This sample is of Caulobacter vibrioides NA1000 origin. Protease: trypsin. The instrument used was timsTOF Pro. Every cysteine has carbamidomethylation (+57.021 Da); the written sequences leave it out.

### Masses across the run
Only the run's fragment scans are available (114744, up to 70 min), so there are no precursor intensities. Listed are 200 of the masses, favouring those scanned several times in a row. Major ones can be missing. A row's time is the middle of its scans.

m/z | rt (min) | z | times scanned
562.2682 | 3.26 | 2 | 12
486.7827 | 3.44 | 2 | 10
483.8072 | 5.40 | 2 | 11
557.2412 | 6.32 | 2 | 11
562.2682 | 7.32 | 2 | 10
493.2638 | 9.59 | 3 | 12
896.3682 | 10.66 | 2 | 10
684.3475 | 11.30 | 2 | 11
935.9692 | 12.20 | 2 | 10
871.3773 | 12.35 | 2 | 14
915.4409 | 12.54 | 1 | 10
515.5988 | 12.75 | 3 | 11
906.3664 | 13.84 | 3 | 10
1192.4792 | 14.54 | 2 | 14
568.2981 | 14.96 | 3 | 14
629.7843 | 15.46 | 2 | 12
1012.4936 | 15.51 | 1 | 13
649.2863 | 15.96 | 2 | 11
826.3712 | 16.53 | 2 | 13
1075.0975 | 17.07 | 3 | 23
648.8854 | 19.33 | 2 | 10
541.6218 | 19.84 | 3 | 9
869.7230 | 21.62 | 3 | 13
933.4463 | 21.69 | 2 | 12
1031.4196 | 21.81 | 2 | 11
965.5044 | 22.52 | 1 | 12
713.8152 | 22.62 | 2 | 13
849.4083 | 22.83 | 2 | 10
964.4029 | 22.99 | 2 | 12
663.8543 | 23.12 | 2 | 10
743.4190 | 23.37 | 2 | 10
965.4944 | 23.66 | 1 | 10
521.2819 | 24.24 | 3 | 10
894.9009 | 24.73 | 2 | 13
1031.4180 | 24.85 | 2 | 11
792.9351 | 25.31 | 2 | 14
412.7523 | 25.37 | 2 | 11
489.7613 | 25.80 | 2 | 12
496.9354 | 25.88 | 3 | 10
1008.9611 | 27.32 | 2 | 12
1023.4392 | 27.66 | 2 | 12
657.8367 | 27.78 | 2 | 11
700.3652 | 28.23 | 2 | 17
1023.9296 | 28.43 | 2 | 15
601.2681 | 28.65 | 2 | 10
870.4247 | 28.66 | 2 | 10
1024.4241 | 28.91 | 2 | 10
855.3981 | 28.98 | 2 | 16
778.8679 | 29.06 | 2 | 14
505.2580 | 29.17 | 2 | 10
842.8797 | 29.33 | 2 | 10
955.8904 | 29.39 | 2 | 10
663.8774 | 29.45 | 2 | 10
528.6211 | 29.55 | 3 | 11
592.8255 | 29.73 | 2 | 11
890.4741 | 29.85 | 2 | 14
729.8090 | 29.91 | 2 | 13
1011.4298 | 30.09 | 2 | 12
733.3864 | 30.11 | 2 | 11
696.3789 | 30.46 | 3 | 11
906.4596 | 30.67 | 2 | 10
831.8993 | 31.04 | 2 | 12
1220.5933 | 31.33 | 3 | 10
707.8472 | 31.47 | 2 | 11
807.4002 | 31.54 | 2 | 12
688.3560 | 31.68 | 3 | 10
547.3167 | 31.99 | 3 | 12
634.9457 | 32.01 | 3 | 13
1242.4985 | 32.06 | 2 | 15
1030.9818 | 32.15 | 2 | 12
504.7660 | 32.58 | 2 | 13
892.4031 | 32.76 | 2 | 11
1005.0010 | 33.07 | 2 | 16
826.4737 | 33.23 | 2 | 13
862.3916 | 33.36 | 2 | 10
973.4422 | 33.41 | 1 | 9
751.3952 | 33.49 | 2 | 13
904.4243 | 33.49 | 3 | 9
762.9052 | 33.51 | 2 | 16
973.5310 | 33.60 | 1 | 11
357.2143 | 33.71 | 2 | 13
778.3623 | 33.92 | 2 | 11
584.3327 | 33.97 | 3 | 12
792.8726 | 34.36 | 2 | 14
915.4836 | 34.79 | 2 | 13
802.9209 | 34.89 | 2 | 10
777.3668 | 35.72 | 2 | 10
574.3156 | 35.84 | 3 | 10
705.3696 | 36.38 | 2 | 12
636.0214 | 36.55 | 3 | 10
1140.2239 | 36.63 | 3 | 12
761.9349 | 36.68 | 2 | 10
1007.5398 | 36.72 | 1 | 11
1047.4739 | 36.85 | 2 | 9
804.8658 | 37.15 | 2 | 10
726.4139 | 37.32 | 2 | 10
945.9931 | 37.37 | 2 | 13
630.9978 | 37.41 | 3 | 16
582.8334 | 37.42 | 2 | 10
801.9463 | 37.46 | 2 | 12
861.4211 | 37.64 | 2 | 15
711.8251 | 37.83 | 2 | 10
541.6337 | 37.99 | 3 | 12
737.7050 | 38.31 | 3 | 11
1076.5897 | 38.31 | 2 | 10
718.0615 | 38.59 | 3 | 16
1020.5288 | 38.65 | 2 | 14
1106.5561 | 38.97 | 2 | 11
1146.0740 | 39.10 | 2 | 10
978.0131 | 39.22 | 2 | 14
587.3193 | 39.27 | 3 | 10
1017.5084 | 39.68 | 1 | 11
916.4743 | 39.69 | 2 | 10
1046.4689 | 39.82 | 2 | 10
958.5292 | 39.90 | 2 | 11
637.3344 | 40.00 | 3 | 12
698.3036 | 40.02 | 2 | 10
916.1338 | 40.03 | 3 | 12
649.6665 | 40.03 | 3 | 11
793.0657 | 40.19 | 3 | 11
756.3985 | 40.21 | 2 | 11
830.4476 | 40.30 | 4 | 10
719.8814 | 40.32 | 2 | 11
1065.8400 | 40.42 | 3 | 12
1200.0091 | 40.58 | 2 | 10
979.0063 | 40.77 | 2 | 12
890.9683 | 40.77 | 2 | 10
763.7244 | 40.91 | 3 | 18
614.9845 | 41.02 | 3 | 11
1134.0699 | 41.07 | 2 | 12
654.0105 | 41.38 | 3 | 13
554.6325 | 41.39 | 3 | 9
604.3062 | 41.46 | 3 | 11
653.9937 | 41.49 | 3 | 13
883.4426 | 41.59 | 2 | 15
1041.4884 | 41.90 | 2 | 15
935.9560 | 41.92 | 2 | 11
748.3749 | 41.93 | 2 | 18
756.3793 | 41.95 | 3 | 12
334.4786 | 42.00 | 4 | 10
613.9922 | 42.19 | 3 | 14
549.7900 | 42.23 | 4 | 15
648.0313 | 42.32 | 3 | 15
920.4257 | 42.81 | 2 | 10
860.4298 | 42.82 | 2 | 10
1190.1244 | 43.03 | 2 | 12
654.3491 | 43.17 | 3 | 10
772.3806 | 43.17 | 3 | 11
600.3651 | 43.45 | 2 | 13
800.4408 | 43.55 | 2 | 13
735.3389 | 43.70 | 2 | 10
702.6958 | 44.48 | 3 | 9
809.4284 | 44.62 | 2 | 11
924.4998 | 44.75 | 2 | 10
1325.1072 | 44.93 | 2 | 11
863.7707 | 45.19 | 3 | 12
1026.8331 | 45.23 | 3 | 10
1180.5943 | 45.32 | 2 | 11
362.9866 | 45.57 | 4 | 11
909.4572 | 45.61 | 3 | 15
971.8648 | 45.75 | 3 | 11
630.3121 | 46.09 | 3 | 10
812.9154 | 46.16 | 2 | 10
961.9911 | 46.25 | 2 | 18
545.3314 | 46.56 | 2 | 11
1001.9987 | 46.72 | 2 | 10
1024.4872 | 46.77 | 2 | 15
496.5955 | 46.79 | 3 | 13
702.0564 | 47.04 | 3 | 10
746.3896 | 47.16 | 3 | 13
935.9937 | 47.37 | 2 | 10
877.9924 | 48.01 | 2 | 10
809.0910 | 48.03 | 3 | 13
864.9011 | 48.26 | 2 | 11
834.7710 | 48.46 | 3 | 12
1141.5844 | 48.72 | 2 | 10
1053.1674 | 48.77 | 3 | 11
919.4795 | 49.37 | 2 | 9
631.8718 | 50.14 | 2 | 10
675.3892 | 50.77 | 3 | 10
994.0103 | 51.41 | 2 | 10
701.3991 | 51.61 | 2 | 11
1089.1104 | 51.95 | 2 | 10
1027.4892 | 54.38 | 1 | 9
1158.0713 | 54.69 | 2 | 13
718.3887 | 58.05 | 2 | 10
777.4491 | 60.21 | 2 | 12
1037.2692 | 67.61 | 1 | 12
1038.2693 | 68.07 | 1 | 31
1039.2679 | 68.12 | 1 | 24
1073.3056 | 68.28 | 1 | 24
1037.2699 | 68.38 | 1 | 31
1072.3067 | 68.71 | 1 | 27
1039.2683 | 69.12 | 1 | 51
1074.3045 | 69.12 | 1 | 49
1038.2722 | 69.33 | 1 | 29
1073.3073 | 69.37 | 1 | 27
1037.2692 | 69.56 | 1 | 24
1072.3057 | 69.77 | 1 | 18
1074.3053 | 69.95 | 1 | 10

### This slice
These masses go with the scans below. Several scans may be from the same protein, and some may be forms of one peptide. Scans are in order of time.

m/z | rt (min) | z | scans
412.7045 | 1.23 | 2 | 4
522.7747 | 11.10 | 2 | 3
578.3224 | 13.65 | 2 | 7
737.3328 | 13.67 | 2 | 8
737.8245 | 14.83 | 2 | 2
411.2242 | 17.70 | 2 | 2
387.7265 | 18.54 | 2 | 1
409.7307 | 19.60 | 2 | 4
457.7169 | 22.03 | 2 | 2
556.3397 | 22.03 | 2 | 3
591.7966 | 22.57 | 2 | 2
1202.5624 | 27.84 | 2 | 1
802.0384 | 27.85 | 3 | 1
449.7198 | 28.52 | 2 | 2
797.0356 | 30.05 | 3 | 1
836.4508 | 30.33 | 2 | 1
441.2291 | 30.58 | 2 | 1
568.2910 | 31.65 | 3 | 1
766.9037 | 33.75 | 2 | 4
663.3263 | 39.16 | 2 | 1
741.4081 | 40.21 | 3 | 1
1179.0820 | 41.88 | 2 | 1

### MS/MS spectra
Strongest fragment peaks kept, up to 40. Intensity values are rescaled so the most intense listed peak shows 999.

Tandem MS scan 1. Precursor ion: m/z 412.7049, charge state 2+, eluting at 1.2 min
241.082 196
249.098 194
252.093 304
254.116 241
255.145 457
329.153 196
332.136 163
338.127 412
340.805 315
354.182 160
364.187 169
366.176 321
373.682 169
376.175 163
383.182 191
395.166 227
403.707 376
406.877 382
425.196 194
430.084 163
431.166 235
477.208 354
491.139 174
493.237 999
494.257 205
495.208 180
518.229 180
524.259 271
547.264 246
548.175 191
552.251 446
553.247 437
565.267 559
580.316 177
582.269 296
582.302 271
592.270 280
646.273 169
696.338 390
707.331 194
Ion assignments:
y2 255.145
y3-NH3 366.176
b5-H2O 552.251
b5-NH3 553.247
y5-NH3 565.267
y5 582.302
y6 696.338
b6 707.331
Putative peptide: QNAQQHV - confident

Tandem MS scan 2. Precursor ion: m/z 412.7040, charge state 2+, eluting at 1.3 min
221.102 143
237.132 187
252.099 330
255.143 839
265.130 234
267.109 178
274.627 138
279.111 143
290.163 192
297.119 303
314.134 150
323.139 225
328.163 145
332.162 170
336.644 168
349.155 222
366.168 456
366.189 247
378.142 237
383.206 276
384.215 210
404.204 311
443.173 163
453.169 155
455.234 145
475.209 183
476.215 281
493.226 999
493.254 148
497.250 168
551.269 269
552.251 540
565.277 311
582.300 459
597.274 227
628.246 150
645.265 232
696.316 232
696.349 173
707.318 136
The same precursor as scan 1 and at about the same time. Shared peaks include scan 1's b6, y2, y5 and y6.
Ion assignments:
y2 255.143
b3-NH3 297.119
int. AQQ 328.163
y3 383.206
y4-H2O 493.254
b5-H2O 552.251
y5-NH3 565.277
y5 582.300
y6 696.349
b6 707.318
Putative peptide: QNAQQHV - confident

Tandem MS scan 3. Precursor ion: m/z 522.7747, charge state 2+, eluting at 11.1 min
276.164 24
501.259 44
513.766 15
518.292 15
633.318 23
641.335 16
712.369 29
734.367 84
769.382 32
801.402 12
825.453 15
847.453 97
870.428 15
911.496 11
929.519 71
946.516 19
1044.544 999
Ion assignments:
y2 276.164
precursor-H2O++ 513.766
y5-NH3 641.335
y6-NH3 712.369
b7 769.382
y7-NH3 825.453
b8 870.428
y8-H2O 911.496
y8 929.519
precursor 1044.544
Putative peptide: DSLARPETR - probable

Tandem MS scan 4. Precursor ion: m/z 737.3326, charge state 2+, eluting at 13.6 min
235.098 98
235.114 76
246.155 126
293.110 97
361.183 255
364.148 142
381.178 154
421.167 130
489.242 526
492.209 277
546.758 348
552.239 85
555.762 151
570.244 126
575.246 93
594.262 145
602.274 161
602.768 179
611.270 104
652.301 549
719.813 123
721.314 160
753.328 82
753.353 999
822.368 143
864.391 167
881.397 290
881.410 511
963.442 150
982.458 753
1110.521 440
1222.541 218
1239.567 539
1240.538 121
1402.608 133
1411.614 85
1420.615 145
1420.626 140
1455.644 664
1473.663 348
Ion assignments:
y2 246.155
y3 361.183
b3 364.148
y4 489.242
b4 492.209
y9-H2O++ 546.758
y9++ 555.762
b5-H2O 575.246
y5 652.301
b6 721.314
y6 753.353
b7 822.368
y7-NH3 864.391
y7 881.410
y8 982.458
y9 1110.521
y10-NH3 1222.541
y10 1239.567
y11 1402.608
precursor 1473.663
Putative peptide: AYEQTQTYQDAR - confident

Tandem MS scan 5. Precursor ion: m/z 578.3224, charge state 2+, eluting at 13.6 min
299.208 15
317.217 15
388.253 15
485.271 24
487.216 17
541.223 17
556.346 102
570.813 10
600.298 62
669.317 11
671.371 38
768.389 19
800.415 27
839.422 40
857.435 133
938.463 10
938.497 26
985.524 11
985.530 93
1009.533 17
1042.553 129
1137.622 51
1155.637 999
Ion assignments:
b3 299.208
y3 317.217
y4 388.253
b5 485.271
y6 556.346
b6 600.298
y7 671.371
b8 768.389
y8 800.415
b9 839.422
y9 857.435
b10 938.497
y10 985.530
b11 1009.533
y11 1042.553
precursor 1155.637
Putative peptide: LGKGEDPAAVAK - confident

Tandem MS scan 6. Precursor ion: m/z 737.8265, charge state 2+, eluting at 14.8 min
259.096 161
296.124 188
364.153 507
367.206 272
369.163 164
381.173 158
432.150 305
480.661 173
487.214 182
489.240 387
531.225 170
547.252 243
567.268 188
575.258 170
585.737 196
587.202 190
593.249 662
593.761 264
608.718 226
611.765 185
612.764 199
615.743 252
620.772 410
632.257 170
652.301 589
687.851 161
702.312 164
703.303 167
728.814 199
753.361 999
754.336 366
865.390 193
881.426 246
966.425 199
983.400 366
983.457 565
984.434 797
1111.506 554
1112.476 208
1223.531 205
Against scan 4, the neutral mass is about 0.99 Da heavier. Shared peaks include that scan's b3, y4, y5 and y6. Moved by the same mass: scan 4's y8 to 983.457, y9 to 1111.506.
Ion assignments:
b3 364.153
y4 489.240
y9-H2O++ 547.252
b5-H2O 575.258
b5 593.249
y10-H2O++ 611.765
y10++ 620.772
y5 652.301
y11++ 702.312
precursor-H2O++ 728.814
y6 753.361
y8-NH3 966.425
y8 983.457
y9 1111.506
y10-NH3 1223.531
Putative peptide: AYEQTQ(+0.98)TYQDAR - likely

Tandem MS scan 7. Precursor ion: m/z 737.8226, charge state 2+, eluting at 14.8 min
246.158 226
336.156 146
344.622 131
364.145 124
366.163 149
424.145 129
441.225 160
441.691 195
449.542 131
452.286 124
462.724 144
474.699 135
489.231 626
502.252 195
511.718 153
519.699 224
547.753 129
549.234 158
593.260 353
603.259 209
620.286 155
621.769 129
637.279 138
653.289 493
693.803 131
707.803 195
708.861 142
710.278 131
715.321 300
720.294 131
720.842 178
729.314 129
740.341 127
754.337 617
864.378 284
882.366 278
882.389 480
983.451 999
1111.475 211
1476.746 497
Compared with scan 4, the neutral mass is about 0.98 Da heavier. The peaks in common include that scan's b3 and y2. Moved by the same mass: scan 4's y5 to 653.289, y6 to 754.337, y7 to 882.389, y8 to 983.451.
Ion assignments:
y2 246.158
a3 336.156
b3 364.145
b5 593.260
y5 653.289
y11-NH3++ 693.803
precursor-NH3++ 729.314
y6 754.337
y7-H2O 864.378
y7 882.389
y8 983.451
Putative peptide: AYEQTQTYQ(+0.98)DAR - probable

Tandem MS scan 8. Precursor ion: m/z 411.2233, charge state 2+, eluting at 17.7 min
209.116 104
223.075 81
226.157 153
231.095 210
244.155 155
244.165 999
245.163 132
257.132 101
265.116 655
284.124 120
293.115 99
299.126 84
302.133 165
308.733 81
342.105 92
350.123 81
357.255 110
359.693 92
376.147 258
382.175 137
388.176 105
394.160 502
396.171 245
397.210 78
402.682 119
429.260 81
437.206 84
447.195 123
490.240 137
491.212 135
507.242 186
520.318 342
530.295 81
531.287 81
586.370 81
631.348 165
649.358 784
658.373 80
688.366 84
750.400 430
Ion assignments:
y2-H2O 226.157
y2 244.165
b3-H2O 284.124
int. EY 293.115
b3 302.133
y3 357.255
int. TEY 394.160
b4-H2O 447.195
int. TEYI 507.242
y4 520.318
y5-H2O 631.348
y5 649.358
y6 750.400
Putative peptide: ATEYIPK - confident

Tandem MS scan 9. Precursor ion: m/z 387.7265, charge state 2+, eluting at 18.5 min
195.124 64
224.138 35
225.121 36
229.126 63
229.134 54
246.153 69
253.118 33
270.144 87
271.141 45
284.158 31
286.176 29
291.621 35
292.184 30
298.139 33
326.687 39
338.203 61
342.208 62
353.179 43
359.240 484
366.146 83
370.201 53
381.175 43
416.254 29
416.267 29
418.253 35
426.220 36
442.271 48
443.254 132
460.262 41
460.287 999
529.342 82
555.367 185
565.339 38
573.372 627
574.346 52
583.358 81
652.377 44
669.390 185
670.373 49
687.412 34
Ion assignments:
y2-NH3 229.126
y2 246.153
int. TLA 286.176
b3-NH3 298.139
y3-NH3 342.208
y3 359.240
y4-H2O 442.271
y4-NH3 443.254
y4 460.287
y5-H2O 555.367
y5 573.372
y6 687.412
Putative peptide: SNLTLAR - confident

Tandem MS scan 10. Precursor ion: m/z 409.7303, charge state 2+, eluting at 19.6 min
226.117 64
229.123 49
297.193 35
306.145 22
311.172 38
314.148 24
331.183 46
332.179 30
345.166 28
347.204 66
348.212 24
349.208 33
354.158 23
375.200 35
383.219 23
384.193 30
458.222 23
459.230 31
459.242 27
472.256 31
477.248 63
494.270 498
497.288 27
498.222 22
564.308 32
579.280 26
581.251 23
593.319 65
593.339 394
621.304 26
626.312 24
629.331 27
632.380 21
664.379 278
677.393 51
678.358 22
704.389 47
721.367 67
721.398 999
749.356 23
Ion assignments:
b3 226.117
y3 347.204
int. GAVF 375.200
b5 472.256
y4-NH3 477.248
y4 494.270
y5 593.339
y6 664.379
y7 721.398
Putative peptide: PGAVFTAR - confident

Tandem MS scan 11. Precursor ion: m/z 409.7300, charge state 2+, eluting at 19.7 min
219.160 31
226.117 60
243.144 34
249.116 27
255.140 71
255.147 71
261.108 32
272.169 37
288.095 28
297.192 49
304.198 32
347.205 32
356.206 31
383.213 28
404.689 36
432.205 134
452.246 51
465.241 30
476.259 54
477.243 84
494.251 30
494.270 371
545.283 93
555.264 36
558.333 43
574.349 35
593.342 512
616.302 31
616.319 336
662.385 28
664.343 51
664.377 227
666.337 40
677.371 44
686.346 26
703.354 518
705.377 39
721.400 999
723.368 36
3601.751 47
Same precursor as scan 10 and at about the same time. Shared peaks include that scan's b3, y3, y4, y5, y6 and y7.
Ion assignments:
b3 226.117
y3 347.205
y4-H2O 476.259
y4-NH3 477.243
y4 494.270
y5 593.342
y6 664.377
y7 721.400
Putative peptide: PGAVFTAR - confident

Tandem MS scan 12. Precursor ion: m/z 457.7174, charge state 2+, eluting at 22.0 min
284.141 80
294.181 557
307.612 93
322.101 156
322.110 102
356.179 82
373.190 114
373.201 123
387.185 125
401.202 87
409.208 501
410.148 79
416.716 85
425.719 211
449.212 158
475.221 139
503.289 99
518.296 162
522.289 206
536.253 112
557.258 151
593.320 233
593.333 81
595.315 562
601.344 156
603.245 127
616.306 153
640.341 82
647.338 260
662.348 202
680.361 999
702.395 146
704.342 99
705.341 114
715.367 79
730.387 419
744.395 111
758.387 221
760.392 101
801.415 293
Ion assignments:
y2 294.181
b3 322.110
int. SAID 387.185
y3 409.208
precursor-CH4SO++ 425.719
precursor-NH3++ 449.212
y4 522.289
b6-CH4SO 557.258
y5 593.333
b6-H2O 603.245
y6-H2O 662.348
y6 680.361
Putative peptide: SM(+15.99)SAIDFK - confident

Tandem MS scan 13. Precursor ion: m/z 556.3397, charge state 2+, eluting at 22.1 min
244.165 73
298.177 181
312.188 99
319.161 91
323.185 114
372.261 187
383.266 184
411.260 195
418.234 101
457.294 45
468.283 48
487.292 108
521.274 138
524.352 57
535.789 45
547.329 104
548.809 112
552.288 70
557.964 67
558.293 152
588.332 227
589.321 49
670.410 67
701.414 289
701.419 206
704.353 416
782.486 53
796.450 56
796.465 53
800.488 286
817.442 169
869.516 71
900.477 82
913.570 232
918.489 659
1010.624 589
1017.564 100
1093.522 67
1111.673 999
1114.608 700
Ion assignments:
y2 244.165
b3 312.188
y3 372.261
a4 383.266
b4 411.260
y8++ 457.294
y4 487.292
b5 524.352
precursor-H2O++ 547.329
y5 588.332
y6 701.419
y7-H2O 782.486
y7 800.488
y8 913.570
y9 1010.624
precursor 1111.673
Putative peptide: TPLVLTDKPK - confident

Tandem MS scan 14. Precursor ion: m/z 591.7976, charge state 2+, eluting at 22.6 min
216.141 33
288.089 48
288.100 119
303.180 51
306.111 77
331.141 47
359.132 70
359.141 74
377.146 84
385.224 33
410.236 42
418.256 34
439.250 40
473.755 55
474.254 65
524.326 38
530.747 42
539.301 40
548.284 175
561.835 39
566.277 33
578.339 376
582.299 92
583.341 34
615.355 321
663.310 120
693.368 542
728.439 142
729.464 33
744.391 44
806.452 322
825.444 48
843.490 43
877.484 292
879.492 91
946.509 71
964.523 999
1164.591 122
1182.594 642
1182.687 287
Ion assignments:
b3-H2O 288.100
y2 303.180
b3 306.111
b4-H2O 359.141
b4 377.146
y7++ 439.250
y8-H2O++ 473.755
y8-NH3++ 474.254
y9++ 548.284
y4 578.339
y5 693.368
y6 806.452
y7 877.484
y8-H2O 946.509
y8 964.523
precursor 1182.594
Putative peptide: SMSAIDFKQR - confident

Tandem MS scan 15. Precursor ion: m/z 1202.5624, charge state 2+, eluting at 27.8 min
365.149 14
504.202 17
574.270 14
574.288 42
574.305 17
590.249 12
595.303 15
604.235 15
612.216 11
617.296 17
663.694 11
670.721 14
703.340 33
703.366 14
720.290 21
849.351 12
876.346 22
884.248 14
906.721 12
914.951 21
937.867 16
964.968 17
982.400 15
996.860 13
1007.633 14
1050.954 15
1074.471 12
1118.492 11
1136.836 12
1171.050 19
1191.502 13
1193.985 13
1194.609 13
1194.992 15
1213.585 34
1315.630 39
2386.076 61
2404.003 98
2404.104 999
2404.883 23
Ion assignments:
y5 574.288
b5 604.235
y6 703.340
b8 876.346
y18++ 964.968
y11 1213.585
precursor 2404.104
Putative peptide: AM(+15.99)EQQNGTTLTPDQAVEQGVDR - probable

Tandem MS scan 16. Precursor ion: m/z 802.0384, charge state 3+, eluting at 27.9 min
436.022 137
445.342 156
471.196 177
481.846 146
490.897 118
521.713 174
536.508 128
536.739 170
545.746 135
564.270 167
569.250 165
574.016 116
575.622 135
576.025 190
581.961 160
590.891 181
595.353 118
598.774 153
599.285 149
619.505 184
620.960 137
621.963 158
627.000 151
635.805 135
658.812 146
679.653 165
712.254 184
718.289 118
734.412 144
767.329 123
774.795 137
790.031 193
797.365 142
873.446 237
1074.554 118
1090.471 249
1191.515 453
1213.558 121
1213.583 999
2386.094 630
Ion assignments:
y11-NH3++ 598.774
b6 718.289
y8 873.446
b10 1090.471
b11 1191.515
y11 1213.583
Putative peptide: AM(+15.99)EQQNGTTLTPDQAVEQGVDR - possible

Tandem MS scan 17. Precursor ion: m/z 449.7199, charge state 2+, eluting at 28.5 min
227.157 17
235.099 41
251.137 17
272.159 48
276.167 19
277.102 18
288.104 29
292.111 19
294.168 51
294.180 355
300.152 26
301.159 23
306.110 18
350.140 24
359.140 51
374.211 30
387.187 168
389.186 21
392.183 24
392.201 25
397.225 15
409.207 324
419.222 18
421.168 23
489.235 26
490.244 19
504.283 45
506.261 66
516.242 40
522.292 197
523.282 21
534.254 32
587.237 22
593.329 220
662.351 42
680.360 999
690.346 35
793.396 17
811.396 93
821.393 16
Compared with scan 12, the neutral mass is about 16.00 Da lighter. Recurring here: that scan's y2, y3, y4, y5 and y6. Shifted by that mass: that scan's b3 to 306.110.
Ion assignments:
int. SAI 272.159
b3-H2O 288.104
y2 294.180
b3 306.110
b4-H2O 359.140
int. SAID 387.187
y3-NH3 392.183
y3 409.207
y4-H2O 504.283
y4 522.292
y5 593.329
y6-H2O 662.351
y6 680.360
y7-H2O 793.396
y7 811.396
Putative peptide: SMSAIDFK - confident

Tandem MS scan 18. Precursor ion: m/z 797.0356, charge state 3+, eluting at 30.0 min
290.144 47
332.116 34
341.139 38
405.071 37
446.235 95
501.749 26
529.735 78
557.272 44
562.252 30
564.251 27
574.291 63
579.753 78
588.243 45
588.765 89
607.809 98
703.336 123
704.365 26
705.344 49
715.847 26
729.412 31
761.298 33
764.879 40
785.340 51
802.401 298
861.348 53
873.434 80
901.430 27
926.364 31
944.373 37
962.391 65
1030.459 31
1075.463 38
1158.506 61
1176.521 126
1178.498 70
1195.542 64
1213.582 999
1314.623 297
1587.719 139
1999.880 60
Against scan 15, this peptide measures about 15.03 Da lighter. The peaks in common include that scan's y5, y6 and y11.
Ion assignments:
y2 290.144
y4 446.235
y5-NH3 557.272
y5 574.291
b5 588.243
y6 703.336
y13-H2O++ 705.344
y14++ 764.879
y7 802.401
b8 861.348
y8 873.434
y17++ 901.430
b9-H2O 944.373
b9 962.391
b10 1075.463
b11-H2O 1158.506
b11 1176.521
y11 1213.582
y12 1314.623
b15 1587.719
Putative peptide: AMEQQN(+0.98)GTTLTPDQAVEQGVDR - probable

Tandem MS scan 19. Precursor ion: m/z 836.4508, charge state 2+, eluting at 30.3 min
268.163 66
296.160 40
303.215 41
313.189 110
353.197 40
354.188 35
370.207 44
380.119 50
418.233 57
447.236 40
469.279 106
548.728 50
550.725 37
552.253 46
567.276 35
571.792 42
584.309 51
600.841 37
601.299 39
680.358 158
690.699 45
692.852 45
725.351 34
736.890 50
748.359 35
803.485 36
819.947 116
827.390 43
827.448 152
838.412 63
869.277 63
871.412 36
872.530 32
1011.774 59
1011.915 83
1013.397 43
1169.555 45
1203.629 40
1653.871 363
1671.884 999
Ion assignments:
b3-NH3 296.160
b3 313.189
b4 370.207
y4 418.233
b5 469.279
b6-NH3 567.276
b6 584.309
y14++ 680.358
y15++ 736.890
precursor-H2O++ 827.448
b9 871.412
y9 872.530
y12 1203.629
Putative peptide: QAIGVDTDALAKAEAAK - confident

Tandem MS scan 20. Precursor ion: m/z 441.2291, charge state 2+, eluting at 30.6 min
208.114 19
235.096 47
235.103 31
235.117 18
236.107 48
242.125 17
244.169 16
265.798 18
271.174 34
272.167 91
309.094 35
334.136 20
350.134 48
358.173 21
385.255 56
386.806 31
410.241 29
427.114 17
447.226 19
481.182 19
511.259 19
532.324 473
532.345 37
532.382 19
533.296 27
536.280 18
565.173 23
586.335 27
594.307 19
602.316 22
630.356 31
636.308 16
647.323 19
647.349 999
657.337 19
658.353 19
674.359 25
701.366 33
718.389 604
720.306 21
Ion assignments:
y2 272.167
b3 350.134
y3 385.255
int. ADFI 447.226
y4 532.324
y5 647.349
y6-NH3 701.366
y6 718.389
Putative peptide: YADFIPR - confident

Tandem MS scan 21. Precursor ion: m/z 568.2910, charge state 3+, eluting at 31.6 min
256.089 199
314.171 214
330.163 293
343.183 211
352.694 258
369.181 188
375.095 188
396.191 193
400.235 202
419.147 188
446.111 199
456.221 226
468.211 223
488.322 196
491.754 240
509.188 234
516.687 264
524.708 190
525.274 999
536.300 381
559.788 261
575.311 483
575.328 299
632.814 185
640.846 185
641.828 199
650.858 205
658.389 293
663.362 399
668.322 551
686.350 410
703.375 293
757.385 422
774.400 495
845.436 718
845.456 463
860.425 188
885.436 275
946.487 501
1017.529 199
Ion assignments:
b3-H2O 256.089
int. LEA 314.171
int. ESL 330.163
y6-H2O++ 343.183
b4-H2O 369.181
y5 575.311
b7-H2O 668.322
y6-NH3 686.350
y6 703.375
b8 757.385
y7 774.400
y8 845.456
y9 946.487
y10 1017.529
Putative peptide: GESLEAVATAAQSNVQK - probable

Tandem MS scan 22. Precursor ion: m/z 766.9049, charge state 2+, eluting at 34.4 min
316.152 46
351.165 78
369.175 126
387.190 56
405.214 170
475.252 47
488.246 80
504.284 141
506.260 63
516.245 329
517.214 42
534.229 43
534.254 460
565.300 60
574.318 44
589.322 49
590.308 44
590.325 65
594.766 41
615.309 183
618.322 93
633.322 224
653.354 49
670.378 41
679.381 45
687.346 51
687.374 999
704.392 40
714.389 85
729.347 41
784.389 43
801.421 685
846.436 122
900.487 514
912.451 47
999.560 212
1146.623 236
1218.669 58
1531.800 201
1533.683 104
Ion assignments:
b3 316.152
b4-H2O 369.175
b4 387.190
int. VSAF 405.214
a5 506.260
b5-H2O 516.245
b5 534.254
y10-NH3++ 565.300
y5 590.325
b6-H2O 615.309
b6 633.322
y6 687.374
b7-H2O 714.389
y7-NH3 784.389
y7 801.421
b8 846.436
y8 900.487
y9 999.560
y10 1146.623
Putative peptide: EVSAFVVNPSTVQR - confident

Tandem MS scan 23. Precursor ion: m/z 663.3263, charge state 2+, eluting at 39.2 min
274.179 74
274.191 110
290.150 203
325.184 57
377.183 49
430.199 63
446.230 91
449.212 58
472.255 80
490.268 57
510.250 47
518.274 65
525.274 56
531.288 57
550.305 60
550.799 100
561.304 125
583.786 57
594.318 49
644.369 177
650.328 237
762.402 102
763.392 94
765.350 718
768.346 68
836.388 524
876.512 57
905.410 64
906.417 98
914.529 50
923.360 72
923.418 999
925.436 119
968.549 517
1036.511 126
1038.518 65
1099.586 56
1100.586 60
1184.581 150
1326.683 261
Ion assignments:
y2 274.191
b3 290.150
y4 446.230
b5-H2O 472.255
b5 490.268
y10-NH3++ 510.250
b6 561.304
y11-NH3++ 583.786
y6 650.328
y7 765.350
y8 836.388
y9-H2O 905.410
y9 923.418
y10 1036.511
Putative peptide: AAFLSAN(+0.98)GFGDVR - confident

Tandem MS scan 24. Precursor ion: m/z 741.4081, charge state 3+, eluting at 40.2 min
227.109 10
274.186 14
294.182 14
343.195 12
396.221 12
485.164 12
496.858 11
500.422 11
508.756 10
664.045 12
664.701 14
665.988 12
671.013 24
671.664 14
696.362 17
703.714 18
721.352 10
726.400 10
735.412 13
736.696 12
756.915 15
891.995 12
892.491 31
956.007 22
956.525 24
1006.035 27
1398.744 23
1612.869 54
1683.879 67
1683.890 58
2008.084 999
Ion assignments:
y2 274.186
b3-H2O 294.182
int. AVAT 343.195
int. PGAVA 396.221
y20+++ 703.714
precursor-H2O+++ 735.412
y16++ 891.995
y18++ 956.007
y12 1398.744
y14 1612.869
y15 1683.890
y19 2008.084
Putative peptide: ITPGAVATLDSVRPQIEAEVR - likely; alternatively ITPGAVASLESVRPQIEAEVR - unlikely
The evidence is split between these peptides.

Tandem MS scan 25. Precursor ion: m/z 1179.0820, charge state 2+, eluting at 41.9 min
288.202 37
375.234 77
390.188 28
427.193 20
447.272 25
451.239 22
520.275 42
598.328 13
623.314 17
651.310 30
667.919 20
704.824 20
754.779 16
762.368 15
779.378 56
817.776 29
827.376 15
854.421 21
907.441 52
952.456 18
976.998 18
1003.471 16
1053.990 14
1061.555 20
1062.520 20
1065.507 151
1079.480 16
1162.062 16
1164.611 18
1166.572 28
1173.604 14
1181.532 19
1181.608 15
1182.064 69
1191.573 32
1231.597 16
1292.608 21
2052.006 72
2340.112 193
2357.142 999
Ion assignments:
y2 288.202
y3 375.234
b5 520.275
b6 651.310
b7 779.378
b8 907.441
b9-H2O 1003.471
y9 1065.507
y10 1166.572
b11 1191.573
b12 1292.608
y18 2052.006
precursor 2357.142
Putative peptide: AYATLMQQNGLTPETYEASLR - probable

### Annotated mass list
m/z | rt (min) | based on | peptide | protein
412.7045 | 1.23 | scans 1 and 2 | QNAQQHV | Parvulin-like PPIase (A0A0H3C975)
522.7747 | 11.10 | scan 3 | DSLARPETR | Parvulin-like PPIase (A0A0H3C975)
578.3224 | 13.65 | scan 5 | LGKGEDPAAVAK | Parvulin-like PPIase (A0A0H3C975)
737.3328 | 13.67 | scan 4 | AYEQTQTYQDAR | Parvulin-like PPIase (A0A0H3C975)
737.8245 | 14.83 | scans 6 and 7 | AYEQTQTYQ(+0.98)DAR | Parvulin-like PPIase (A0A0H3C975)
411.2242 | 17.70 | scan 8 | ATEYIPK | cdzI
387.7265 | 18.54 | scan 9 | SNLTLAR | Parvulin-like PPIase (A0A0H3C975)
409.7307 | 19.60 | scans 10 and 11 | PGAVFTAR | Parvulin-like PPIase (A0A0H3C975)
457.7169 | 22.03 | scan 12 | SM(+15.99)SAIDFK | Parvulin-like PPIase (A0A0H3C975)
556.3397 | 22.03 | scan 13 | TPLVLTDKPK | Parvulin-like PPIase (A0A0H3C975)
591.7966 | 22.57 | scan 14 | SMSAIDFKQR | Parvulin-like PPIase (A0A0H3C975)
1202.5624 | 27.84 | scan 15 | AM(+15.99)EQQNGTTLTPDQAVEQGVDR | Parvulin-like PPIase (A0A0H3C975)
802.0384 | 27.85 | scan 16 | AM(+15.99)EQQNGTTLTPDQAVEQGVDR (uncertain) | Parvulin-like PPIase (A0A0H3C975), if the peptide is right
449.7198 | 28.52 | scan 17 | SMSAIDFK | Parvulin-like PPIase (A0A0H3C975)
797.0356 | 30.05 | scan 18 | AMEQQN(+0.98)GTTLTPDQAVEQGVDR | Parvulin-like PPIase (A0A0H3C975)
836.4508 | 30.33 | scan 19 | QAIGVDTDALAKAEAAK | Parvulin-like PPIase (A0A0H3C975)
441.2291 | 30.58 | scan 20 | YADFIPR | amgK
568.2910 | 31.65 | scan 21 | GESLEAVATAAQSNVQK | Parvulin-like PPIase (A0A0H3C975)
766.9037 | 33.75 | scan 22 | EVSAFVVNPSTVQR | Parvulin-like PPIase (A0A0H3C975)
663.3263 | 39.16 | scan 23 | AAFLSAN(+0.98)GFGDVR | amgK
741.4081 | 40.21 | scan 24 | ITPGAVATLDSVRPQIEAEVR (uncertain) | Parvulin-like PPIase (A0A0H3C975), if the peptide is right
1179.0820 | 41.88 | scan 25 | AYATLMQQNGLTPETYEASLR | Parvulin-like PPIase (A0A0H3C975)

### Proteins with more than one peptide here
- Scans 1, 2, 3, 4, 5, 7, 9, 10, 11, 12, 13, 14, 15, 17, 18, 19, 21, 22 and 25: 14 peptides of Parvulin-like PPIase (CCNA_01971, A0A0H3C975). These scans cover residues 49-58, 65-86, 143-163, 198-211, 269-277, 297-308, 313-322, 388-399, 514-530, 538-544, 559-566 and 625-648 of its 654 residues. Scans 6, 16 and 24 may belong here too.
- Scans 20 and 23: 2 peptides of N-acetylmuramate/N-acetylglucosamine kinase (amgK, Q9A2M2). These scans cover residues 12-24 and 326-332 of its 363 residues.